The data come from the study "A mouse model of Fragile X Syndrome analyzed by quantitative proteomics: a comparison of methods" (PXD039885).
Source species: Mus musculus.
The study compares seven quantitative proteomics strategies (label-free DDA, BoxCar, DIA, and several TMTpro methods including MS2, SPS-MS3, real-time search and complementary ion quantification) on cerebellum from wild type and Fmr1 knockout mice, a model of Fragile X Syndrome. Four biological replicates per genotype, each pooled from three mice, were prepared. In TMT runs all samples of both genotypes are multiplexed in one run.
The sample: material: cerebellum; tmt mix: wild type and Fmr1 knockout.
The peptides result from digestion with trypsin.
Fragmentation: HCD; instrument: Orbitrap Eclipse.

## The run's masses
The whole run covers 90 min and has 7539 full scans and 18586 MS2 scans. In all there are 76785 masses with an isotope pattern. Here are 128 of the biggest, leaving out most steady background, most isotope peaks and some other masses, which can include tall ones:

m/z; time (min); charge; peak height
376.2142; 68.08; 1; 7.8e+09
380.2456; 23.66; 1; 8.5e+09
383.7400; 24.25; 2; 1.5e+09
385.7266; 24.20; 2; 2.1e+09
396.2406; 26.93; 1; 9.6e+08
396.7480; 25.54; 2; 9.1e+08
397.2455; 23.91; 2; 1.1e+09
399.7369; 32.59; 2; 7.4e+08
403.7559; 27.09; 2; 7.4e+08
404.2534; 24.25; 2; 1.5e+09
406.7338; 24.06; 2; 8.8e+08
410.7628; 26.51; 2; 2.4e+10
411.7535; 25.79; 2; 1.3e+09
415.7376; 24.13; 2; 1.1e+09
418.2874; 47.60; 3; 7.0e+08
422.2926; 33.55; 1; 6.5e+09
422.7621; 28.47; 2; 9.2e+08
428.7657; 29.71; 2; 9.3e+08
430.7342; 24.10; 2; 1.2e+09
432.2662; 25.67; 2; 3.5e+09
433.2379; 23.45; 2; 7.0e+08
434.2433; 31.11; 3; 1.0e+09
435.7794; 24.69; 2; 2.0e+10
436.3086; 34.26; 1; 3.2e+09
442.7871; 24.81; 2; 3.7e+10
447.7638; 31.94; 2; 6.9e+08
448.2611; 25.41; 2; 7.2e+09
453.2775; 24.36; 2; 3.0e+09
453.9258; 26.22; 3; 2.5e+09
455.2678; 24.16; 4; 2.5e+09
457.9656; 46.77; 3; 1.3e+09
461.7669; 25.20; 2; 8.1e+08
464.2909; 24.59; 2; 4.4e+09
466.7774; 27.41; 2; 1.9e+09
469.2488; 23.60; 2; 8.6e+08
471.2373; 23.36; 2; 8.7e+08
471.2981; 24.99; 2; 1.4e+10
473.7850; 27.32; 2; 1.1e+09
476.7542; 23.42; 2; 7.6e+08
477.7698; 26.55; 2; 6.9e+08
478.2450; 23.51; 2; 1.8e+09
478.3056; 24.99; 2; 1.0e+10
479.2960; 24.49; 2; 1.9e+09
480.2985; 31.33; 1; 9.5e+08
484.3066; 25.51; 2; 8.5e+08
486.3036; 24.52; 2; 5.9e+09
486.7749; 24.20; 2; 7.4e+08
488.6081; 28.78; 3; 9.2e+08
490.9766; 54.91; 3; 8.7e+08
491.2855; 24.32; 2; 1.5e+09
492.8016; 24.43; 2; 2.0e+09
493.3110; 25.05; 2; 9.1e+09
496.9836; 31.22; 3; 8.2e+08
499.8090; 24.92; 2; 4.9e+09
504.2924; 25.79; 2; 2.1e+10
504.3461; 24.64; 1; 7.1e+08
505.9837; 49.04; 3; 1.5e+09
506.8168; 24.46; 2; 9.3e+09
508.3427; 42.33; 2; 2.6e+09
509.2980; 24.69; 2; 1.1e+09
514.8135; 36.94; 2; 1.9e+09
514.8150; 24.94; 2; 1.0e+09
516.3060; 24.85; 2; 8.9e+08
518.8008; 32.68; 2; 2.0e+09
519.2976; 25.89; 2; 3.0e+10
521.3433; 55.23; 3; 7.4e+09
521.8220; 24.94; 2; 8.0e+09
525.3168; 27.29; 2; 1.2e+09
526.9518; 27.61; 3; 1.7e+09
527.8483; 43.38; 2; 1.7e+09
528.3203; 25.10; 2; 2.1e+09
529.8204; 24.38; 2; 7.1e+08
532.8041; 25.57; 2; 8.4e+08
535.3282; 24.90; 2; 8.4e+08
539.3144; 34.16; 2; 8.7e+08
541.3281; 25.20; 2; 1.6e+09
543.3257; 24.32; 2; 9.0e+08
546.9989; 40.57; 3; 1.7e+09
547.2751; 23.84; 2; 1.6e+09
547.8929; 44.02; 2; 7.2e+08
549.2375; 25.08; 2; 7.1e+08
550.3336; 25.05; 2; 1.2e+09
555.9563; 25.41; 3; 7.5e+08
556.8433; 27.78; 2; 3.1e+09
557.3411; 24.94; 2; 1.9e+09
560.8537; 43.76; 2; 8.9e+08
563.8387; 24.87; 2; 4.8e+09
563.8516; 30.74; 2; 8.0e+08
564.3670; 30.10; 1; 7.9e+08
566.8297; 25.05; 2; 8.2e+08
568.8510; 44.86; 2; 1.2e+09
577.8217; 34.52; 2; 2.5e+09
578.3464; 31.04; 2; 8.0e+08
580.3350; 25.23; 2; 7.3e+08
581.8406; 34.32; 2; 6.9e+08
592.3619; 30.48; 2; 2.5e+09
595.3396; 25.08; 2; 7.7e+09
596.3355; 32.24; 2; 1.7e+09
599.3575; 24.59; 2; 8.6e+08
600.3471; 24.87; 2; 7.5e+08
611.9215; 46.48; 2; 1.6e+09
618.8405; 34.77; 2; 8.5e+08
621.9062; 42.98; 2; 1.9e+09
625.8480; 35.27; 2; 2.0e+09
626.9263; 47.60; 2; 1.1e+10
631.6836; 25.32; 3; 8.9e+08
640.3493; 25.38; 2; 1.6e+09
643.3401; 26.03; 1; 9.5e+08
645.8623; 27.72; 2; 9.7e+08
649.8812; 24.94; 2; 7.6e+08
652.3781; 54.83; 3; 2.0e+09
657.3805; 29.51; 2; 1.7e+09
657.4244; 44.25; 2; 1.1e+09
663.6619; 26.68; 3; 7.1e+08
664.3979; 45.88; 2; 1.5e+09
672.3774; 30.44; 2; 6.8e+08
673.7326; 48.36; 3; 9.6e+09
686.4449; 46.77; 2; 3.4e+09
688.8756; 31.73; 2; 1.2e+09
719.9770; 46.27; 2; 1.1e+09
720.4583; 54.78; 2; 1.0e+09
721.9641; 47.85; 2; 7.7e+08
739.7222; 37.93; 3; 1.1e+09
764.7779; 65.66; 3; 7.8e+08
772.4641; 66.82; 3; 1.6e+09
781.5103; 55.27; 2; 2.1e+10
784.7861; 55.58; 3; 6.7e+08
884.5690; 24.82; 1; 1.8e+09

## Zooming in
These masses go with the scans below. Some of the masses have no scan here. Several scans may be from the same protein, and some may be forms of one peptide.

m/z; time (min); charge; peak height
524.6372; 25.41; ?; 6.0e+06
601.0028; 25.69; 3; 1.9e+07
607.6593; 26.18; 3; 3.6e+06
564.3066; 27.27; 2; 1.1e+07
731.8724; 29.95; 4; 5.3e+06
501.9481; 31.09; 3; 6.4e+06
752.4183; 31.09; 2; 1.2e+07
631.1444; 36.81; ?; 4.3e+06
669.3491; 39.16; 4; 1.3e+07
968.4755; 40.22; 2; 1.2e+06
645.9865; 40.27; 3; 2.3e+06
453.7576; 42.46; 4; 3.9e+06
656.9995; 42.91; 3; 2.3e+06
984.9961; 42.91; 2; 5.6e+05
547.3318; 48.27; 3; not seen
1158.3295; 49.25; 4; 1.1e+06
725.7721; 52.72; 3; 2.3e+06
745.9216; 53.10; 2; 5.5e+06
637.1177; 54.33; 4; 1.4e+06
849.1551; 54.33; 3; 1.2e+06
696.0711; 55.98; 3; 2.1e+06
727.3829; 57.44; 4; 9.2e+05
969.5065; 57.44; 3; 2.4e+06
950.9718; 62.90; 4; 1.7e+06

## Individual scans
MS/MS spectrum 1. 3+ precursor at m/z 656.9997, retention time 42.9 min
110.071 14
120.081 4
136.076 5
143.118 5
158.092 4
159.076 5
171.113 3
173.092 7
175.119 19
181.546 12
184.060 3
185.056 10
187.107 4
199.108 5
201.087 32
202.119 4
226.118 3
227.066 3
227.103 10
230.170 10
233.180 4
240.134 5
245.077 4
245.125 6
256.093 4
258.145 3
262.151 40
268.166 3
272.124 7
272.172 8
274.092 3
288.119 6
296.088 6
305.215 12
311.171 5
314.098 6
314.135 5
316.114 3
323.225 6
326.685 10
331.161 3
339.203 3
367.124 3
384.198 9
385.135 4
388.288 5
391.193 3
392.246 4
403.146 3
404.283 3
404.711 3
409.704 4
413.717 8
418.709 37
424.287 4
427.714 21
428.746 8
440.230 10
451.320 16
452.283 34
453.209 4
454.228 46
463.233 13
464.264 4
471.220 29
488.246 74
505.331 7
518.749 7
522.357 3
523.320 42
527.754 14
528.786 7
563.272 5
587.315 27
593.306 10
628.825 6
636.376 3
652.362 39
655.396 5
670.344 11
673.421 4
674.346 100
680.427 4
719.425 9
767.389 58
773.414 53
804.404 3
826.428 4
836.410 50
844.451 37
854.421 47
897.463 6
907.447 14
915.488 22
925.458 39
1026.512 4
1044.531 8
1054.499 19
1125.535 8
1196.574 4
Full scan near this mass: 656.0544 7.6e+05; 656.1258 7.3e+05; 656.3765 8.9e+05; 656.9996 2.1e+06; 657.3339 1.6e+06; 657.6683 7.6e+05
Peptide call: [TMTpro]-FAEDSAEAAVSVPESR (firm, 99%)
Identified fragments:
674.346,y6
488.246,y4
767.389,b4
773.414,y7
836.410,b5-H2O
854.421,b5
523.320,b2
262.151,y2
925.458,b6
652.362,b3
844.451,y8
452.283,b1
201.087,internal AE
471.220,y4-NH3
587.315,y5
915.488,y9
175.119,y1
1054.499,b7
907.447,b6-H2O
305.215,whole tag
227.103,internal PE
1044.531,y10
1125.535,b8
173.092,internal AE-CO
272.124,internal AEA
897.463,a6
245.125,y2-NH3
288.119,internal SAE
199.108,internal PE-CO
314.135,internal PES
143.118,internal AV-CO
240.134,internal AVS-H2O
159.076,internal SA
1196.574,b9
245.077,internal ED
158.092,y1-NH3
120.081,Imm-F
424.287,a1
826.428,a5
187.107,internal VS
1026.512,y10-H2O
258.145,internal AVS
391.193,y3
171.113,internal AV
227.066,internal ED-H2O
316.114,internal AED
403.146,internal AEDS

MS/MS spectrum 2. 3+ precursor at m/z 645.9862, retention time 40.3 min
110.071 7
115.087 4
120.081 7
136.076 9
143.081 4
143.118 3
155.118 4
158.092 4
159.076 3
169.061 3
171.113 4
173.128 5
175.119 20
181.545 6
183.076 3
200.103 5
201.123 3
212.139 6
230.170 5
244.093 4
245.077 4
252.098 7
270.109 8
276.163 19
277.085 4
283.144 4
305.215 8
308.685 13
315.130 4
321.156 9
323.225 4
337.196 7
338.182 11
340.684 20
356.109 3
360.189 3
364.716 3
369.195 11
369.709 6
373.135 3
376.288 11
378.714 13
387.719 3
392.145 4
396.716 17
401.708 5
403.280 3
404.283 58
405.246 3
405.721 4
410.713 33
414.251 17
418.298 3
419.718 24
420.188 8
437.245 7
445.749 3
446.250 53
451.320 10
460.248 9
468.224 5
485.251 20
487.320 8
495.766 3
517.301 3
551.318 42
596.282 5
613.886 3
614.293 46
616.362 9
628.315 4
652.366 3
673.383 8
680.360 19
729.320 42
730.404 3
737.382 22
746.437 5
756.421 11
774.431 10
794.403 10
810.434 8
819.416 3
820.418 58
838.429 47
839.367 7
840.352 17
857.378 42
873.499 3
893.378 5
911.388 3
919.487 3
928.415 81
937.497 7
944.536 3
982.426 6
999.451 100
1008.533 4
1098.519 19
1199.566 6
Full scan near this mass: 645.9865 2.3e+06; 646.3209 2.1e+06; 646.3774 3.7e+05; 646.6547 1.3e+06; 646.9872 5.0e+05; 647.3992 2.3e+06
Peptide call: [TMTpro]-VM[Oxidation]EGTVAAQDEFYR (firm, 99%)
Identified fragments:
999.451,y8
928.415,y7
820.418,b5-H2O
404.283,b1
838.429,b5
614.293,y4
857.378,y6
551.318,b2
729.320,y5
737.382,b4
485.251,y3
175.119,y1
680.360,b3
1098.519,y9
840.352,y6-NH3
376.288,a1
338.182,y2
774.431,b5-CH4SO
616.362,b3-CH4SO
136.076,Imm-Y
321.156,y2-NH3
487.320,b2-CH4SO
420.188,y6-H2O++
673.383,b4-CH4SO
305.215,whole tag
810.434,a5
839.367,y6-H2O
937.497,b6
120.081,Imm-F
982.426,y8-NH3
1199.566,y10
200.103,internal AQ
596.282,y4-H2O
468.224,y3-NH3
173.128,internal TV-CO
245.077,internal DE
171.113,internal VA
244.093,internal QD
392.145,internal DEF
143.081,internal AA
315.130,internal AQD
158.092,y1-NH3
1008.533,b7
115.087,internal AA-CO
277.085,internal M[Oxidation]E
944.536,b7-CH4SO
373.135,internal QDE
159.076,internal GT
201.123,internal TV
911.388,y7-NH3
652.366,a3
919.487,b6-H2O
143.118,internal VA-CO
873.499,b6-CH4SO

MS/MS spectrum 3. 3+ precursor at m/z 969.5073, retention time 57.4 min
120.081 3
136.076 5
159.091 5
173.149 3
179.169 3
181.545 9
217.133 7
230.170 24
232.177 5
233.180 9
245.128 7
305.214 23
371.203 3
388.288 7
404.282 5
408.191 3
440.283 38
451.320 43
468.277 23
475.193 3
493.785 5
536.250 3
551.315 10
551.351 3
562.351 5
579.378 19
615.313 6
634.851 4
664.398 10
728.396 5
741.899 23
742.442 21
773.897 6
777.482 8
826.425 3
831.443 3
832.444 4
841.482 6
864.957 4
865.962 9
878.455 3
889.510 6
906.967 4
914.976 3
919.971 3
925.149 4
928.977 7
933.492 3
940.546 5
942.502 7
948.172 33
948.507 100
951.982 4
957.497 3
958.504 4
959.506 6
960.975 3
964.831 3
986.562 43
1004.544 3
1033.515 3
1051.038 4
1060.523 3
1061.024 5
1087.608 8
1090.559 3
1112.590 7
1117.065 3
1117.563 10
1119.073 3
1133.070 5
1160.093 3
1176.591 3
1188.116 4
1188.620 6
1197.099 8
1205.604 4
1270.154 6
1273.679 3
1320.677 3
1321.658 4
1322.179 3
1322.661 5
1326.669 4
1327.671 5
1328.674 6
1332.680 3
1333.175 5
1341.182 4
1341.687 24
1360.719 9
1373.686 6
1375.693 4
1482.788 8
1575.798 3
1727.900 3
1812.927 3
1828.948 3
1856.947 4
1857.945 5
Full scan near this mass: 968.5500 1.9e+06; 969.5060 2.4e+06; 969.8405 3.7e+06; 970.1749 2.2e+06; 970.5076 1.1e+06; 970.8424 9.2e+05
Peptide call: [TMTpro]-YM[Oxidation]LLYGDRVDSWTPFYQK[TMTpro] (firm, 99%)
Identified fragments:
948.507,precursor-CH4SO+++ isotope
986.562,y5
451.320,y1
440.283,a1
948.172,precursor-CH4SO+++
468.277,b1
305.214,whole tag
742.442,y3
579.378,y2
664.398,b3-CH4SO
551.315,b2-CH4SO
1360.719,y8
865.962,y11++
1482.788,b10-CH4SO
777.482,b4-CH4SO
1087.608,y6
1112.590,b7-CH4SO
615.313,b2
773.897,b10++
889.510,y4
841.482,b4
562.351,y2-NH3
728.396,b3
940.546,b5-CH4SO
1857.945,b13-CH4SO isotope
493.785,y5++
159.091,Imm-W
136.076,Imm-Y
1856.947,b13-CH4SO
951.982,y13++
960.975,b13++
536.250,internal PFYQ
1273.679,y7
371.203,internal DRV
1176.591,b7
120.081,Imm-F
1033.515,y14++
1004.544,b5
408.191,internal PFY

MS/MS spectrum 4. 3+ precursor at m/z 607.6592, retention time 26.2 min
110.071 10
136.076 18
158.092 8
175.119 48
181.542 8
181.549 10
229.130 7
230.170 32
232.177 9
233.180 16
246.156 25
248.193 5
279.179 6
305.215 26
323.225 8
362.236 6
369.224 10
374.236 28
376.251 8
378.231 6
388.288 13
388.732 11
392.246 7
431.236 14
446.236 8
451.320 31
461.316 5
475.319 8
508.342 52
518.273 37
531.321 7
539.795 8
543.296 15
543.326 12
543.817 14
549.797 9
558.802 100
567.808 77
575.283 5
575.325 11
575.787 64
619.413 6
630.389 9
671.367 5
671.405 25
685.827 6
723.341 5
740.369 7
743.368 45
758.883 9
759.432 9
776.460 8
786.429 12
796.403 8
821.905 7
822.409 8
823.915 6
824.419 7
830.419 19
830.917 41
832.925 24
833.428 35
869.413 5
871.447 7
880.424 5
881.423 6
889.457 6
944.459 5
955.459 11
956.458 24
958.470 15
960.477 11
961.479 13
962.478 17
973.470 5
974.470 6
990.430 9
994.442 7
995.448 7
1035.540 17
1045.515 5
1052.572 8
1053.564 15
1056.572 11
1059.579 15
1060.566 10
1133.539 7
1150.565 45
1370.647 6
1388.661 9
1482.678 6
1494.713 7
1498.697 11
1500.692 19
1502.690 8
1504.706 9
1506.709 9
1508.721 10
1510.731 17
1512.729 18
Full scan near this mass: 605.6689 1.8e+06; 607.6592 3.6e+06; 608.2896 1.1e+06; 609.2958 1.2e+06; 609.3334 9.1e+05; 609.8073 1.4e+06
Peptide call: [TMTpro]-RSVEGSDDYGK[TMTpro] (firm, 99%)
Identified fragments:
575.787,b8++
508.342,y2
1150.565,b8
518.273,b7++
451.320,y1
305.215,whole tag
671.405,y3
136.076,Imm-Y
1035.540,b7
786.429,y4
388.732,b4++
759.432,b4-NH3
630.389,b3-NH3
776.460,b4
531.321,b2-NH3
1133.539,b8-NH3
685.827,b10++
1370.647,b10
461.316,b1
1045.515,y7

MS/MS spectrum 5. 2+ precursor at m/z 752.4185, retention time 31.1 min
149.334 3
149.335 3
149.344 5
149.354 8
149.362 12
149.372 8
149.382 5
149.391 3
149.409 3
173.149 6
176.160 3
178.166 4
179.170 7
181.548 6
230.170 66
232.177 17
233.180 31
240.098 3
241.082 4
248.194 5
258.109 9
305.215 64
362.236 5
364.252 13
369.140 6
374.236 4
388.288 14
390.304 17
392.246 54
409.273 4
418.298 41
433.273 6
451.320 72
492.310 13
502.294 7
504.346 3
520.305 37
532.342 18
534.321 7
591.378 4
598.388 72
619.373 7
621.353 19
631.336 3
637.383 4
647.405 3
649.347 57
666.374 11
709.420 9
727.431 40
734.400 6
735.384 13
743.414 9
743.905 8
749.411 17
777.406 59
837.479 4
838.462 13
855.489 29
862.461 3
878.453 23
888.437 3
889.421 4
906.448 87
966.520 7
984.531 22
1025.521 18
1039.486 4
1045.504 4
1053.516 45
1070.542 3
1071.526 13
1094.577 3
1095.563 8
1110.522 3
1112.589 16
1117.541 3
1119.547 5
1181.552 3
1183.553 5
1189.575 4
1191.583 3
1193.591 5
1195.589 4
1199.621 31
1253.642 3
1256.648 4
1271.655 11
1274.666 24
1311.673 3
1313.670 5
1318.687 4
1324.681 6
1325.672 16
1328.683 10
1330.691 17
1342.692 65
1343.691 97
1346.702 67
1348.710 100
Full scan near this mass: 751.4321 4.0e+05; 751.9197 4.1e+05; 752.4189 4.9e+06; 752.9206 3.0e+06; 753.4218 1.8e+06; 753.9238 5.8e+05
Peptide call: [TMTpro]-SQEQEFK[TMTpro] (firm, 99%)
Identified fragments:
906.448,b5
598.388,y2
451.320,y1
305.215,whole tag
777.406,b4
649.347,b3
392.246,b1
1053.516,b6
727.431,y3
520.305,b2
855.489,y4
878.453,a5
984.531,y5
621.353,a3
1025.521,a6
749.411,a4
1112.589,y6
838.462,y4-NH3
492.310,a2
364.252,a1
258.109,internal QE
709.420,y3-H2O
743.414,precursor-H2O++
743.905,precursor-NH3++
1095.563,y6-NH3
502.294,b2-H2O
966.520,y5-H2O
837.479,y4-H2O
889.421,b5-NH3
240.098,internal QE-H2O
888.437,b5-H2O
1094.577,y6-H2O
631.336,b3-H2O

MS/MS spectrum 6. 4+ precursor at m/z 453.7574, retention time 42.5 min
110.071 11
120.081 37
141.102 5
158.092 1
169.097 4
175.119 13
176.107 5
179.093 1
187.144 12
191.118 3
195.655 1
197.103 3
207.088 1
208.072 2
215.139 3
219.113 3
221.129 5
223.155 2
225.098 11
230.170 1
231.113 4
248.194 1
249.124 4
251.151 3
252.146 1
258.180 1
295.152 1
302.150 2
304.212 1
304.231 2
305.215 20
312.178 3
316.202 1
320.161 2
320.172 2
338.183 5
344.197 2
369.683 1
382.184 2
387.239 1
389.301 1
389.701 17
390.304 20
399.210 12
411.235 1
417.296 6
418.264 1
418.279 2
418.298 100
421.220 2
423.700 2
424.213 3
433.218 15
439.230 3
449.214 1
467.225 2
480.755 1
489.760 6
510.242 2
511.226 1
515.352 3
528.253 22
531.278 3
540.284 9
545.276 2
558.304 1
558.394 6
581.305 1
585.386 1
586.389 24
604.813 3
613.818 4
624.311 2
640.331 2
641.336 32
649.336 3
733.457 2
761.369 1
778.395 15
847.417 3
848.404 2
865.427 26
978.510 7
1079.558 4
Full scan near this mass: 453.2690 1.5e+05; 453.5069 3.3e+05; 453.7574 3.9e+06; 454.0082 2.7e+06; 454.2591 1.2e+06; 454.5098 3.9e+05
Peptide call: [TMTpro]-LPAFTLSHLESHR (firm, 99%)
Identified fragments:
418.298,b1
120.081,Imm-F
641.336,y5
865.427,y7
586.389,b3
528.253,y4
305.215,whole tag
390.304,a1
389.701,y6++
433.218,y7++
778.395,y6
175.119,y1
399.210,y3
187.144,internal TL-CO
110.071,Imm-H
225.098,internal SH
540.284,y9++
978.510,y8
489.760,y8++
558.394,a3
221.129,internal FT-CO
338.183,internal LSH
141.102,internal PA-CO
613.818,y10++
231.113,internal FT-H2O
249.124,internal FT
169.097,internal PA
1079.558,y9
215.139,internal TL
312.178,y2
197.103,internal SH-CO
191.118,internal AF-CO
515.352,b2
531.278,y9-H2O++
251.151,internal HL
424.213,y7-H2O++
219.113,internal AF
847.417,y7-H2O
439.230,internal TLSH
649.336,y11++
604.813,y10-H2O++
320.161,internal AFT
467.225,internal SHLE
302.150,internal AFT-H2O
510.242,y4-H2O
624.311,y5-NH3
223.155,internal HL-CO
848.404,y7-NH3
320.172,internal LSH-H2O
382.184,y3-NH3
640.331,y11-H2O++
733.457,b4
480.755,y8-H2O++
295.152,y2-NH3
207.088,internal SH-H2O
511.226,y4-NH3
158.092,y1-NH3
761.369,y6-NH3

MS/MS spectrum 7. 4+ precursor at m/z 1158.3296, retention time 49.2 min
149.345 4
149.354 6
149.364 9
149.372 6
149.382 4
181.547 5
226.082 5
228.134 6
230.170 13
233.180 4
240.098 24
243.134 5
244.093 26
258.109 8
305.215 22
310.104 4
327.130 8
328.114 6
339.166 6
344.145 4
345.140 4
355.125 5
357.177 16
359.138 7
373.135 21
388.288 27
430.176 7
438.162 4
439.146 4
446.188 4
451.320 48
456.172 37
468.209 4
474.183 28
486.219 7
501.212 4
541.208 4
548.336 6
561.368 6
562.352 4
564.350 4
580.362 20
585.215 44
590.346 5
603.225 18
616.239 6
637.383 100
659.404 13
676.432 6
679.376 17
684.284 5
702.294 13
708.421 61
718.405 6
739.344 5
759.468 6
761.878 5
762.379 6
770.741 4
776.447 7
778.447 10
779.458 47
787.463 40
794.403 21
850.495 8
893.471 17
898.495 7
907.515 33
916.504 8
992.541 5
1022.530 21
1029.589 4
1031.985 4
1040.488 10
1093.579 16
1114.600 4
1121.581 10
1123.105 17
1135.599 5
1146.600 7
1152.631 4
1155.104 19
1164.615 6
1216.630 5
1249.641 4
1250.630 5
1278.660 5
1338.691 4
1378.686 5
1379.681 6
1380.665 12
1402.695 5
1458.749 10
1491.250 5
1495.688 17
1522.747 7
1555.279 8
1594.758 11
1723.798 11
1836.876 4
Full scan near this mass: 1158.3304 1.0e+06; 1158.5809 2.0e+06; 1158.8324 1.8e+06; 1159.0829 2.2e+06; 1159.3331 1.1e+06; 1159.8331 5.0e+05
Peptide call: [Acetyl]-SQDTEVDMK[TMTpro]DVELNELEPEK[TMTpro]QPM[Oxidation]NAADGAAAGEK[TMTpro] (firm, 99%)
Identified fragments:
637.383,y3
708.421,y4
451.320,y1
779.458,y5
585.215,b5-H2O
787.463,internal PEK[TMTpro]Q
456.172,b4-H2O
907.515,y7
474.183,b4
244.093,internal QD
240.098,b2-H2O
305.215,whole tag
794.403,internal DMK[TMTpro]D
373.135,b3
580.362,y2
1155.104,y17++
603.225,b5
1123.105,y17-CH4SO++
1495.688,b10
679.376,internal DMK[TMTpro]
357.177,internal ELN
1093.579,y9
659.404,internal PEK[TMTpro]
702.294,b6
1380.665,b9
1594.758,b11
1723.798,b12
1040.488,b15++
1458.749,y13-CH4SO
778.447,internal VDMK[TMTpro]
258.109,b2
850.495,y6
486.219,internal ELNE
1522.747,y13
359.138,internal PM[Oxidation]N
430.176,internal PM[Oxidation]NA
776.447,internal K[TMTpro]DVE
1146.600,y10-H2O
339.166,internal ELN-H2O
548.336,internal K[TMTpro]D
616.239,internal PM[Oxidation]NAAD
1164.615,y10
561.368,internal K[TMTpro]Q
228.134,internal LN
762.379,y13++ isotope
684.284,b6-H2O
355.125,b3-H2O
739.344,b10-H2O++
243.134,internal EL
761.878,y13++
1278.660,y11
345.140,a3
562.352,y2-H2O
1031.985,b15-NH3++
344.145,internal EVD
501.212,internal PM[Oxidation]NAA
446.188,a4
564.350,internal MK[TMTpro]
1836.876,b13

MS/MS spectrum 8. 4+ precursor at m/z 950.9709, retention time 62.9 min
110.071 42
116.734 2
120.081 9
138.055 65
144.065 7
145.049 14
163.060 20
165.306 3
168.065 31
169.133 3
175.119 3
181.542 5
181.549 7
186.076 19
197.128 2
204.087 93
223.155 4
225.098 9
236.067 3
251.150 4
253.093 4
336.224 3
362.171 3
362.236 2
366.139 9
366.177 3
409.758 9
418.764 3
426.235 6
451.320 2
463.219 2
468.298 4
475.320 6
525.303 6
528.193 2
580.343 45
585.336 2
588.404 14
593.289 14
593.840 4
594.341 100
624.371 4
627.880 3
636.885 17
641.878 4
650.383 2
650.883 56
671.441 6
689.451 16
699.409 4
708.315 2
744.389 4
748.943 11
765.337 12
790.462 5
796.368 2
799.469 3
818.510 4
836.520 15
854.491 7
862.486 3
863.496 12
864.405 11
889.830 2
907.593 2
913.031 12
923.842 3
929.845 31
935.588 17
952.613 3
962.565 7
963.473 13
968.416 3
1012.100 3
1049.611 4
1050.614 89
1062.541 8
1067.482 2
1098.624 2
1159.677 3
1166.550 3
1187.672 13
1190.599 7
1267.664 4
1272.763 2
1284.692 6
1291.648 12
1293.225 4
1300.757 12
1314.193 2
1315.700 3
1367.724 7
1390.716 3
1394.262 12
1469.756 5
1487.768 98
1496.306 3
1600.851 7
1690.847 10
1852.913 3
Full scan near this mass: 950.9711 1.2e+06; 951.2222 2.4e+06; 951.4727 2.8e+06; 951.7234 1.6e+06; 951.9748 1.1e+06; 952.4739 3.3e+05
Peptide call: unknown

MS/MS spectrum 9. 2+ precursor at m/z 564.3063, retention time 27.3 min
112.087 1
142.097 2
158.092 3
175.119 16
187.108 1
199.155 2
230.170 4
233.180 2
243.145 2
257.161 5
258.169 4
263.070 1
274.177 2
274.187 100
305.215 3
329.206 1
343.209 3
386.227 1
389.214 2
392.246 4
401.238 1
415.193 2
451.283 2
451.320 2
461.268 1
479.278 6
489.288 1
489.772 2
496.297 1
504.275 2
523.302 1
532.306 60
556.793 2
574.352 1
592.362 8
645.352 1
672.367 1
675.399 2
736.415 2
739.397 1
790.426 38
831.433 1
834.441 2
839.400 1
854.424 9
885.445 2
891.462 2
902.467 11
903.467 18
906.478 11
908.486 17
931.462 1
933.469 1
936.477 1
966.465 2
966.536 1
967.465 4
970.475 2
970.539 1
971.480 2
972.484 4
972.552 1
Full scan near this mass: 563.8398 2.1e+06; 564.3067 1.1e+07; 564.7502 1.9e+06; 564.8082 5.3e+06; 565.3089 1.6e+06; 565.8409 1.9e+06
Peptide call: [TMTpro]-SSIM[Oxidation]DVR (firm, 99%)
Identified fragments:
274.187,y2
532.306,precursor-CH4SO++
790.426,b5-CH4SO
175.119,y1
854.424,b5
592.362,b3
479.278,b2
257.161,y2-NH3
392.246,b1
158.092,y1-NH3
305.215,whole tag
675.399,b4-CH4SO
389.214,y3
451.283,a2
739.397,b4
672.367,y6-CH4SO
112.087,Imm-R-NH3
574.352,b3-H2O
461.268,b2-H2O
263.070,internal M[Oxidation]D

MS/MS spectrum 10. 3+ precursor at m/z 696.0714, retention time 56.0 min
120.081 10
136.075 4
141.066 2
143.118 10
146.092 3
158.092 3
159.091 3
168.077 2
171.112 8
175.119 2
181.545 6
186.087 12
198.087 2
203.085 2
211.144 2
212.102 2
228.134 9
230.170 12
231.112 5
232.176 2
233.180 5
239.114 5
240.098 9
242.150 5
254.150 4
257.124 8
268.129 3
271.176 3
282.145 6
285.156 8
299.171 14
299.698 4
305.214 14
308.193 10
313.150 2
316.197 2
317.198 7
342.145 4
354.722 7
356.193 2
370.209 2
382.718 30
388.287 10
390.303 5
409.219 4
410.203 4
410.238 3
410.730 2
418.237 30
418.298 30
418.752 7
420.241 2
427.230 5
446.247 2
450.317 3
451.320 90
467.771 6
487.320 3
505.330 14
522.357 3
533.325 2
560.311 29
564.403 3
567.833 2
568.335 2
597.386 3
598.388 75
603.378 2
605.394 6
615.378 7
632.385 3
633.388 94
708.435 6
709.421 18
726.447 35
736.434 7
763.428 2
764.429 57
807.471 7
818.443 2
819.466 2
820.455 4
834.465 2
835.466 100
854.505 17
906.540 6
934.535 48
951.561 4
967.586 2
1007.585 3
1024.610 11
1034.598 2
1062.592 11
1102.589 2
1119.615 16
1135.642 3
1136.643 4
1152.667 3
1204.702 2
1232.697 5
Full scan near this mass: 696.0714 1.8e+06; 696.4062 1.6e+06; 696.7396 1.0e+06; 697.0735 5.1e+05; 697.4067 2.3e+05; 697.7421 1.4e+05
Peptide call: [TMTpro]-LSQMAVQGLQQFK[TMTpro] (firm, 99%)
Identified fragments:
835.466,b5
633.388,b3
451.320,y1
598.388,y2
764.429,b4
934.535,b6
726.447,y3
418.298,b1
709.421,y3-NH3
854.505,y4
1119.615,b8
299.171,internal AVQ
505.330,b2
305.214,whole tag
186.087,internal QG
1062.592,b7
1024.610,y6
120.081,Imm-F
143.118,internal AV-CO
228.134,internal VQ
285.156,internal VQG
257.124,internal QQ
171.112,internal AV
807.471,a5
736.434,a4
615.378,b3-H2O
906.540,a6
708.435,y3-H2O
605.394,a3
1232.697,b9
390.303,a1
427.230,internal QGLQ
242.150,internal LQ
299.698,y2++
1136.643,y7-NH3 isotope
158.092,internal QG-CO
1135.642,y7-NH3
487.320,b2-H2O
1007.585,y6-NH3
1152.667,y7
818.443,b5-NH3
967.586,y5
1102.589,b8-NH3
1034.598,a7
1204.702,a9
203.085,internal MA
370.209,internal LQQ
356.193,internal AVQG

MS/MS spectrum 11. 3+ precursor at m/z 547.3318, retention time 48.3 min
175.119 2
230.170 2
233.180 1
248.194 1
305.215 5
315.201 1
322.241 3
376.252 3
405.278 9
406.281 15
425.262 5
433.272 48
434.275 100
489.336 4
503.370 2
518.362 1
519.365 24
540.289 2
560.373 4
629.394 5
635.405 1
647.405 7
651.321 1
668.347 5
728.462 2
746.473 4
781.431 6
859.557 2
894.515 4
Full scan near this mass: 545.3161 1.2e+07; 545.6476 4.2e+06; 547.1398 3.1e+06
Peptide call: [TMTpro]-ALASVLLQDHIR (firm, 99%)
Identified fragments:
647.405,b4
781.431,y6
668.347,y5
305.215,whole tag
629.394,b4-H2O
425.262,y3
894.515,y7
560.373,b3
746.473,b5
489.336,b2
376.252,b1
728.462,b5-H2O
540.289,y4
859.557,b6
175.119,y1
651.321,y5-NH3

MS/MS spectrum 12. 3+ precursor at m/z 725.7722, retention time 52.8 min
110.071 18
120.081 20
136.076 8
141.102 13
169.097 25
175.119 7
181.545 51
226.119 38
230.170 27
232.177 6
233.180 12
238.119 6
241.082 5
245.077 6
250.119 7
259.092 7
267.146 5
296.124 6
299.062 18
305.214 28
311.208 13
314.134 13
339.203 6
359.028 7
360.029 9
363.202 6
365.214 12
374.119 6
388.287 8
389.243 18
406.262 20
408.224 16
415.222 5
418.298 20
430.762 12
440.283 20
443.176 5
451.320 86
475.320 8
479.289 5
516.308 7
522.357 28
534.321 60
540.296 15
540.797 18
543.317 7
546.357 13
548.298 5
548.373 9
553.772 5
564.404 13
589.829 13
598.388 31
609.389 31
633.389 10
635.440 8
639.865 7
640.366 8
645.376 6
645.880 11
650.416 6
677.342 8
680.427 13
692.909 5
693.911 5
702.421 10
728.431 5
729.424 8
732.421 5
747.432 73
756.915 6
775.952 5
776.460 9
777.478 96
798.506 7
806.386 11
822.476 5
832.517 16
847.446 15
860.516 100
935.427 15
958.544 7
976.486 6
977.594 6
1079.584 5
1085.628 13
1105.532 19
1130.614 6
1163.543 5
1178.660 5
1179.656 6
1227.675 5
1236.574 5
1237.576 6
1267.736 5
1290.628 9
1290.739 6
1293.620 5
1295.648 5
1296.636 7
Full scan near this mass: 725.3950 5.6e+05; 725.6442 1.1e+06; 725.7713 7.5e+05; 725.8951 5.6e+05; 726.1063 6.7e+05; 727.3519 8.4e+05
Peptide call: [TMTpro]-LGASNLPAGISLPASAK[TMTpro] (firm, 99%)
Identified fragments:
860.516,b6
777.478,y5
451.320,y1
747.432,b5
226.119,internal PAG
609.389,y3
522.357,y2
305.214,whole tag
418.298,b1
389.243,y5++
832.517,a6
680.427,y4
546.357,b3
1085.628,b9
633.389,b4
475.320,b2
729.424,b5-H2O
977.594,y7
339.203,internal LPAG
1267.736,b11-H2O

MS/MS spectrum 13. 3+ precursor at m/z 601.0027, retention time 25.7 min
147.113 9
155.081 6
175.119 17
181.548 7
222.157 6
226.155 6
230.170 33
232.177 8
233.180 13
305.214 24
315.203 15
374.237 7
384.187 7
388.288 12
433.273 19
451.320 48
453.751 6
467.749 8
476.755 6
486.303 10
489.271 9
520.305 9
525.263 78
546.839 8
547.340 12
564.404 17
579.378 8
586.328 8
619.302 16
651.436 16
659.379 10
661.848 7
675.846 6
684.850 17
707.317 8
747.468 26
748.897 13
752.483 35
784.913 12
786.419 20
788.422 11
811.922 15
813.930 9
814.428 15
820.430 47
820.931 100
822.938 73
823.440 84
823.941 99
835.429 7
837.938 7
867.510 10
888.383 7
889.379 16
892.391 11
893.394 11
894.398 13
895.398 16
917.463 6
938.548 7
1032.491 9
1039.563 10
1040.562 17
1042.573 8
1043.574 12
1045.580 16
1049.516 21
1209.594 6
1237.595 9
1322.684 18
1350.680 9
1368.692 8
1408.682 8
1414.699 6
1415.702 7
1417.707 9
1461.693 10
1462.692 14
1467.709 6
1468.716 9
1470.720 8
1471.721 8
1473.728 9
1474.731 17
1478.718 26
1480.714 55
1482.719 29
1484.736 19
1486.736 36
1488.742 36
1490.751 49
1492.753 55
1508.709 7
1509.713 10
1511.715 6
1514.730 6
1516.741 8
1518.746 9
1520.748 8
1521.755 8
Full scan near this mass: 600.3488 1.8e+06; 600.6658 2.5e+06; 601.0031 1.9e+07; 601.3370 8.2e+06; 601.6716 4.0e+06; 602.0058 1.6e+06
Peptide call: [TMTpro]-QSREEDTSLK[TMTpro] (firm, 99%)
Identified fragments:
525.263,b6++
451.320,y1
752.483,y4
305.214,whole tag
1049.516,b6
433.273,b1
1322.684,a9
564.404,y2
619.302,b8++
651.436,y3
788.422,b4-NH3
867.510,y5
659.379,b3-NH3
1350.680,b9
1032.491,b6-NH3
520.305,b2
1237.595,b8
467.749,b5++
675.846,b9++
917.463,b5-NH3

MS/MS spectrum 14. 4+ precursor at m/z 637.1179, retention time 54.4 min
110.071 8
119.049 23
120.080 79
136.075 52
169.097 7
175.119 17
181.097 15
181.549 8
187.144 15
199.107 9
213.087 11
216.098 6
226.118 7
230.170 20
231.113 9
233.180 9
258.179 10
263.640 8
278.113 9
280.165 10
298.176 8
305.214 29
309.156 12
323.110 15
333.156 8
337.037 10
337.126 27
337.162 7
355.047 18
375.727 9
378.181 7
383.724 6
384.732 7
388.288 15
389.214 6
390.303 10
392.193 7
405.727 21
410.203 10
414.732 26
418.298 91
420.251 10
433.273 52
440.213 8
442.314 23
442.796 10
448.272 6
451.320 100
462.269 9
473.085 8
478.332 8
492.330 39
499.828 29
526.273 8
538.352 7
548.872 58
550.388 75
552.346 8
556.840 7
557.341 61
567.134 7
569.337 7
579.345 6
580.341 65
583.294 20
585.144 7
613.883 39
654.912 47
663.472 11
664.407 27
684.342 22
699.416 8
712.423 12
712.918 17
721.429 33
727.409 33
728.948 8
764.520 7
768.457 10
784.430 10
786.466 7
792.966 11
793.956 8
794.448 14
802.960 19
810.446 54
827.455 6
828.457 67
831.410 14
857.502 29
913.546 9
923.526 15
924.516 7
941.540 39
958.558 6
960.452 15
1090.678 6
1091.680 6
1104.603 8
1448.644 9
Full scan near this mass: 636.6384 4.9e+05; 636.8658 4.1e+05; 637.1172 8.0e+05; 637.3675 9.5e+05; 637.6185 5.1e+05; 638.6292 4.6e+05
Peptide call: [TMTpro]-QFFTLYNTLDDK[TMTpro]K[TMTpro] (firm, 99%)
Identified fragments:
451.320,y1
120.080,Imm-F
828.457,b4
580.341,b2
557.341,y4++
810.446,b4-H2O
136.075,Imm-Y
433.273,b1
613.883,y5++
941.540,b5
721.429,y7++
727.409,b3
499.828,y3++
305.214,whole tag
664.407,y6++
442.314,y2++
802.960,y8++
712.918,y7-NH3++
923.526,b5-H2O
794.448,y8-NH3++
712.423,y7-H2O++
278.113,internal YN
913.546,a5
699.416,a3
1104.603,b6
552.346,a2
793.956,y8-H2O++
924.516,b5-NH3
216.098,internal NT

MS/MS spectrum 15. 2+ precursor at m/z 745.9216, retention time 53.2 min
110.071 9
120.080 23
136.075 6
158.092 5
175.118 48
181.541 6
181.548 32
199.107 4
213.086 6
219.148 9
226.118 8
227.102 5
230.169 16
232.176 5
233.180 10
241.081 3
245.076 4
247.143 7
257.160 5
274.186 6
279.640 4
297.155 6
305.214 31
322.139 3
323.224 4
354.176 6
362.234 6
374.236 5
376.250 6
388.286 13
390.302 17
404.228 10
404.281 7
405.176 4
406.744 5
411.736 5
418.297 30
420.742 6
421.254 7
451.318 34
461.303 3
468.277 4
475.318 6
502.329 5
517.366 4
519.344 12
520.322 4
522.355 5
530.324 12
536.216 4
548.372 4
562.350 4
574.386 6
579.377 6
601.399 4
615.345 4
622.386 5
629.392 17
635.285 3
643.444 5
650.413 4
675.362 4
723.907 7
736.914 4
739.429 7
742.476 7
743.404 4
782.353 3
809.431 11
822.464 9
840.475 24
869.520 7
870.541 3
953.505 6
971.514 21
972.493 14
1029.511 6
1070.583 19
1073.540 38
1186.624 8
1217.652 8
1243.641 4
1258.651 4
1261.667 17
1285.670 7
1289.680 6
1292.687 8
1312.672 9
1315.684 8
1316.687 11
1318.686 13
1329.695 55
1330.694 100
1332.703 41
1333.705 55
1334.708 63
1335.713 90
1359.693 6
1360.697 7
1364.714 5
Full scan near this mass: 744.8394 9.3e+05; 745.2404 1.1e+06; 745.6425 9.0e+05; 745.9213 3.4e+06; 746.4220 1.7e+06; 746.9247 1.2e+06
Peptide call: [TMTpro]-LTYGTMVFVR (firm, 99%)
Identified fragments:
175.118,y1
1073.540,y9
305.214,whole tag
418.297,b1
840.475,b5
120.080,Imm-F
971.514,b6
1070.583,b7
390.302,a1
972.493,y8
519.344,b2
809.431,y7
404.228,y3-NH3
822.464,b5-H2O
1217.652,b8
421.254,y3
739.429,b4
136.075,Imm-Y
274.186,y2
953.505,b6-H2O
257.160,y2-NH3
158.092,y1-NH3
520.322,y4
736.914,precursor-H2O++
322.139,internal TYG

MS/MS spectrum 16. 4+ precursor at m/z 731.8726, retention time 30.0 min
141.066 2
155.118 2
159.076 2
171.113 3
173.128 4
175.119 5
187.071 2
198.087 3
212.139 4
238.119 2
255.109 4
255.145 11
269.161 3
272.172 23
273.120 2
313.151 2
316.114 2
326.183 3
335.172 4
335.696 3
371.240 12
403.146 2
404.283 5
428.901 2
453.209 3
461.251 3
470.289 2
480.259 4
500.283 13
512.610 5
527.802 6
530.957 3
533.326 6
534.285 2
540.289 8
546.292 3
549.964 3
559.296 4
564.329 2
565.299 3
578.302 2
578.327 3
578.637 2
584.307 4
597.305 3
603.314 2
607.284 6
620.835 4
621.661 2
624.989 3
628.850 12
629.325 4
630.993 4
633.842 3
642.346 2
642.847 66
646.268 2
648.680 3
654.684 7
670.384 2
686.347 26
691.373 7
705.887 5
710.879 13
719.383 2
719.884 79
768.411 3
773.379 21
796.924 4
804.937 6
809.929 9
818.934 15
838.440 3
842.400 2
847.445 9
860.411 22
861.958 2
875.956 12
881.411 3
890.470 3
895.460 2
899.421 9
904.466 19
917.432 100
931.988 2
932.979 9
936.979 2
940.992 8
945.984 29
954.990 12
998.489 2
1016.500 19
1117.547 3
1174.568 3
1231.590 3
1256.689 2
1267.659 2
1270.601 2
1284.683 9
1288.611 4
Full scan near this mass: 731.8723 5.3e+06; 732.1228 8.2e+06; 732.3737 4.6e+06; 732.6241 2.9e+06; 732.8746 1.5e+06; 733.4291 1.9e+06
Peptide call: [TMTpro]-VEHLRDTEPGPTGGGTVGSSGEEVPR (firm, 99%)
Identified fragments:
917.432,y9
719.884,b10++
642.847,b8++
945.984,b16-H2O++
686.347,y6
272.172,y2
860.411,y8
773.379,y7
1016.500,y10
904.466,b15++
818.934,b12++
500.283,y4
710.879,b10-H2O++
954.990,b16++
875.956,b14++
371.240,y3
255.145,y2-NH3
847.445,b13++
899.421,y9-H2O
809.929,b12-H2O++
1284.683,b8
691.373,b9++
533.326,b2
527.802,b6++
175.119,y1
404.283,b1
512.610,b11+++
629.325,y5
1288.611,y14
584.307,b14+++
480.259,b10+++
546.292,b12+++
461.251,b9+++
1231.590,y13
578.327,b7++
768.411,b11++
1117.547,y11
335.696,b3++
565.299,b13+++
633.842,b8-H2O++
838.440,b13-H2O++
1174.568,y12
998.489,y10-H2O
1270.601,y14-H2O
159.076,internal TG
670.384,b3
470.289,b5++
316.114,internal GEE
273.120,internal TGGG
428.901,b8+++
187.071,internal GE
141.066,internal TG-H2O
895.460,b15-H2O++
403.146,internal SGEE
1267.659,b8-NH3
313.151,internal GPTG
1256.689,a8
842.400,y8-H2O
603.314,b15+++

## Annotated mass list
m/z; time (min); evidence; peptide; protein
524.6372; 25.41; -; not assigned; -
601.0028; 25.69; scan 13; [TMTpro]-QSREEDTSLK[TMTpro]; Slc3a2
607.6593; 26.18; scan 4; [TMTpro]-RSVEGSDDYGK[TMTpro]; Cdk12
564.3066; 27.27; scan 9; [TMTpro]-SSIM[Oxidation]DVR; Ncln
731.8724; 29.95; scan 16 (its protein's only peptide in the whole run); [TMTpro]-VEHLRDTEPGPTGGGTVGSSGEEVPR; Mtss2 (rests on one peptide)
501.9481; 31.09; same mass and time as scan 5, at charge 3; [TMTpro]-SQEQEFK[TMTpro]; Ccdc93
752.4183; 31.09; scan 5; [TMTpro]-SQEQEFK[TMTpro]; Ccdc93
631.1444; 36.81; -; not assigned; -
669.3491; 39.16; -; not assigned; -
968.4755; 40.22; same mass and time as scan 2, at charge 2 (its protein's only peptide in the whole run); [TMTpro]-VM[Oxidation]EGTVAAQDEFYR; Csk (rests on one peptide)
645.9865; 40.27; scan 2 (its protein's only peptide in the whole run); [TMTpro]-VM[Oxidation]EGTVAAQDEFYR; Csk (rests on one peptide)
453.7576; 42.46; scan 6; [TMTpro]-LPAFTLSHLESHR; Ncln
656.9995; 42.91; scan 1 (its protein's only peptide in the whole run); [TMTpro]-FAEDSAEAAVSVPESR; UPF0688 protein C1orf174 homolog (Q80WR5) (rests on one peptide)
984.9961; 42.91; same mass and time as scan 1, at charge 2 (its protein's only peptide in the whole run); [TMTpro]-FAEDSAEAAVSVPESR; UPF0688 protein C1orf174 homolog (Q80WR5) (rests on one peptide)
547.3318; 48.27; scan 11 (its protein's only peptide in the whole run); [TMTpro]-ALASVLLQDHIR; Atl3 (rests on one peptide)
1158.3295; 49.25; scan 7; [Acetyl]-SQDTEVDMK[TMTpro]DVELNELEPEK[TMTpro]QPM[Oxidation]NAADGAAAGEK[TMTpro]; Slc3a2
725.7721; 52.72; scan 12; [TMTpro]-LGASNLPAGISLPASAK[TMTpro]; Slc3a2
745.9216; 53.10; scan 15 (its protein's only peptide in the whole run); [TMTpro]-LTYGTMVFVR; Acox1 (rests on one peptide)
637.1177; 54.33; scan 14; [TMTpro]-QFFTLYNTLDDK[TMTpro]K[TMTpro]; Ccdc93
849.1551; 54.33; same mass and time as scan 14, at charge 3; [TMTpro]-QFFTLYNTLDDK[TMTpro]K[TMTpro]; Ccdc93
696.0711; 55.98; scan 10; [TMTpro]-LSQMAVQGLQQFK[TMTpro]; Sec63
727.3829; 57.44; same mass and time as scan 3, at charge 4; [TMTpro]-YM[Oxidation]LLYGDRVDSWTPFYQK[TMTpro]; Cntnap1
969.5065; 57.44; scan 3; [TMTpro]-YM[Oxidation]LLYGDRVDSWTPFYQK[TMTpro]; Cntnap1
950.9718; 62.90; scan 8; not assigned; -

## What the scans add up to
- Scans 5 and 14: 2 peptides of Coiled-coil domain-containing protein 93 (Ccdc93, Q7TQK5). These scans cover residues 398-404 and 515-527 of its 629 residues.
- Scans 6 and 9: 2 peptides of BOS complex subunit NCLN (Ncln, Q8VCM8). These scans cover residues 380-392 and 397-403 of its 563 residues.
- Scans 7, 12 and 13: 3 peptides of Amino acid transporter heavy chain SLC3A2 (Slc3a2, P10852). These scans cover residues 2-35, 471-487 and 497-506 of its 526 residues.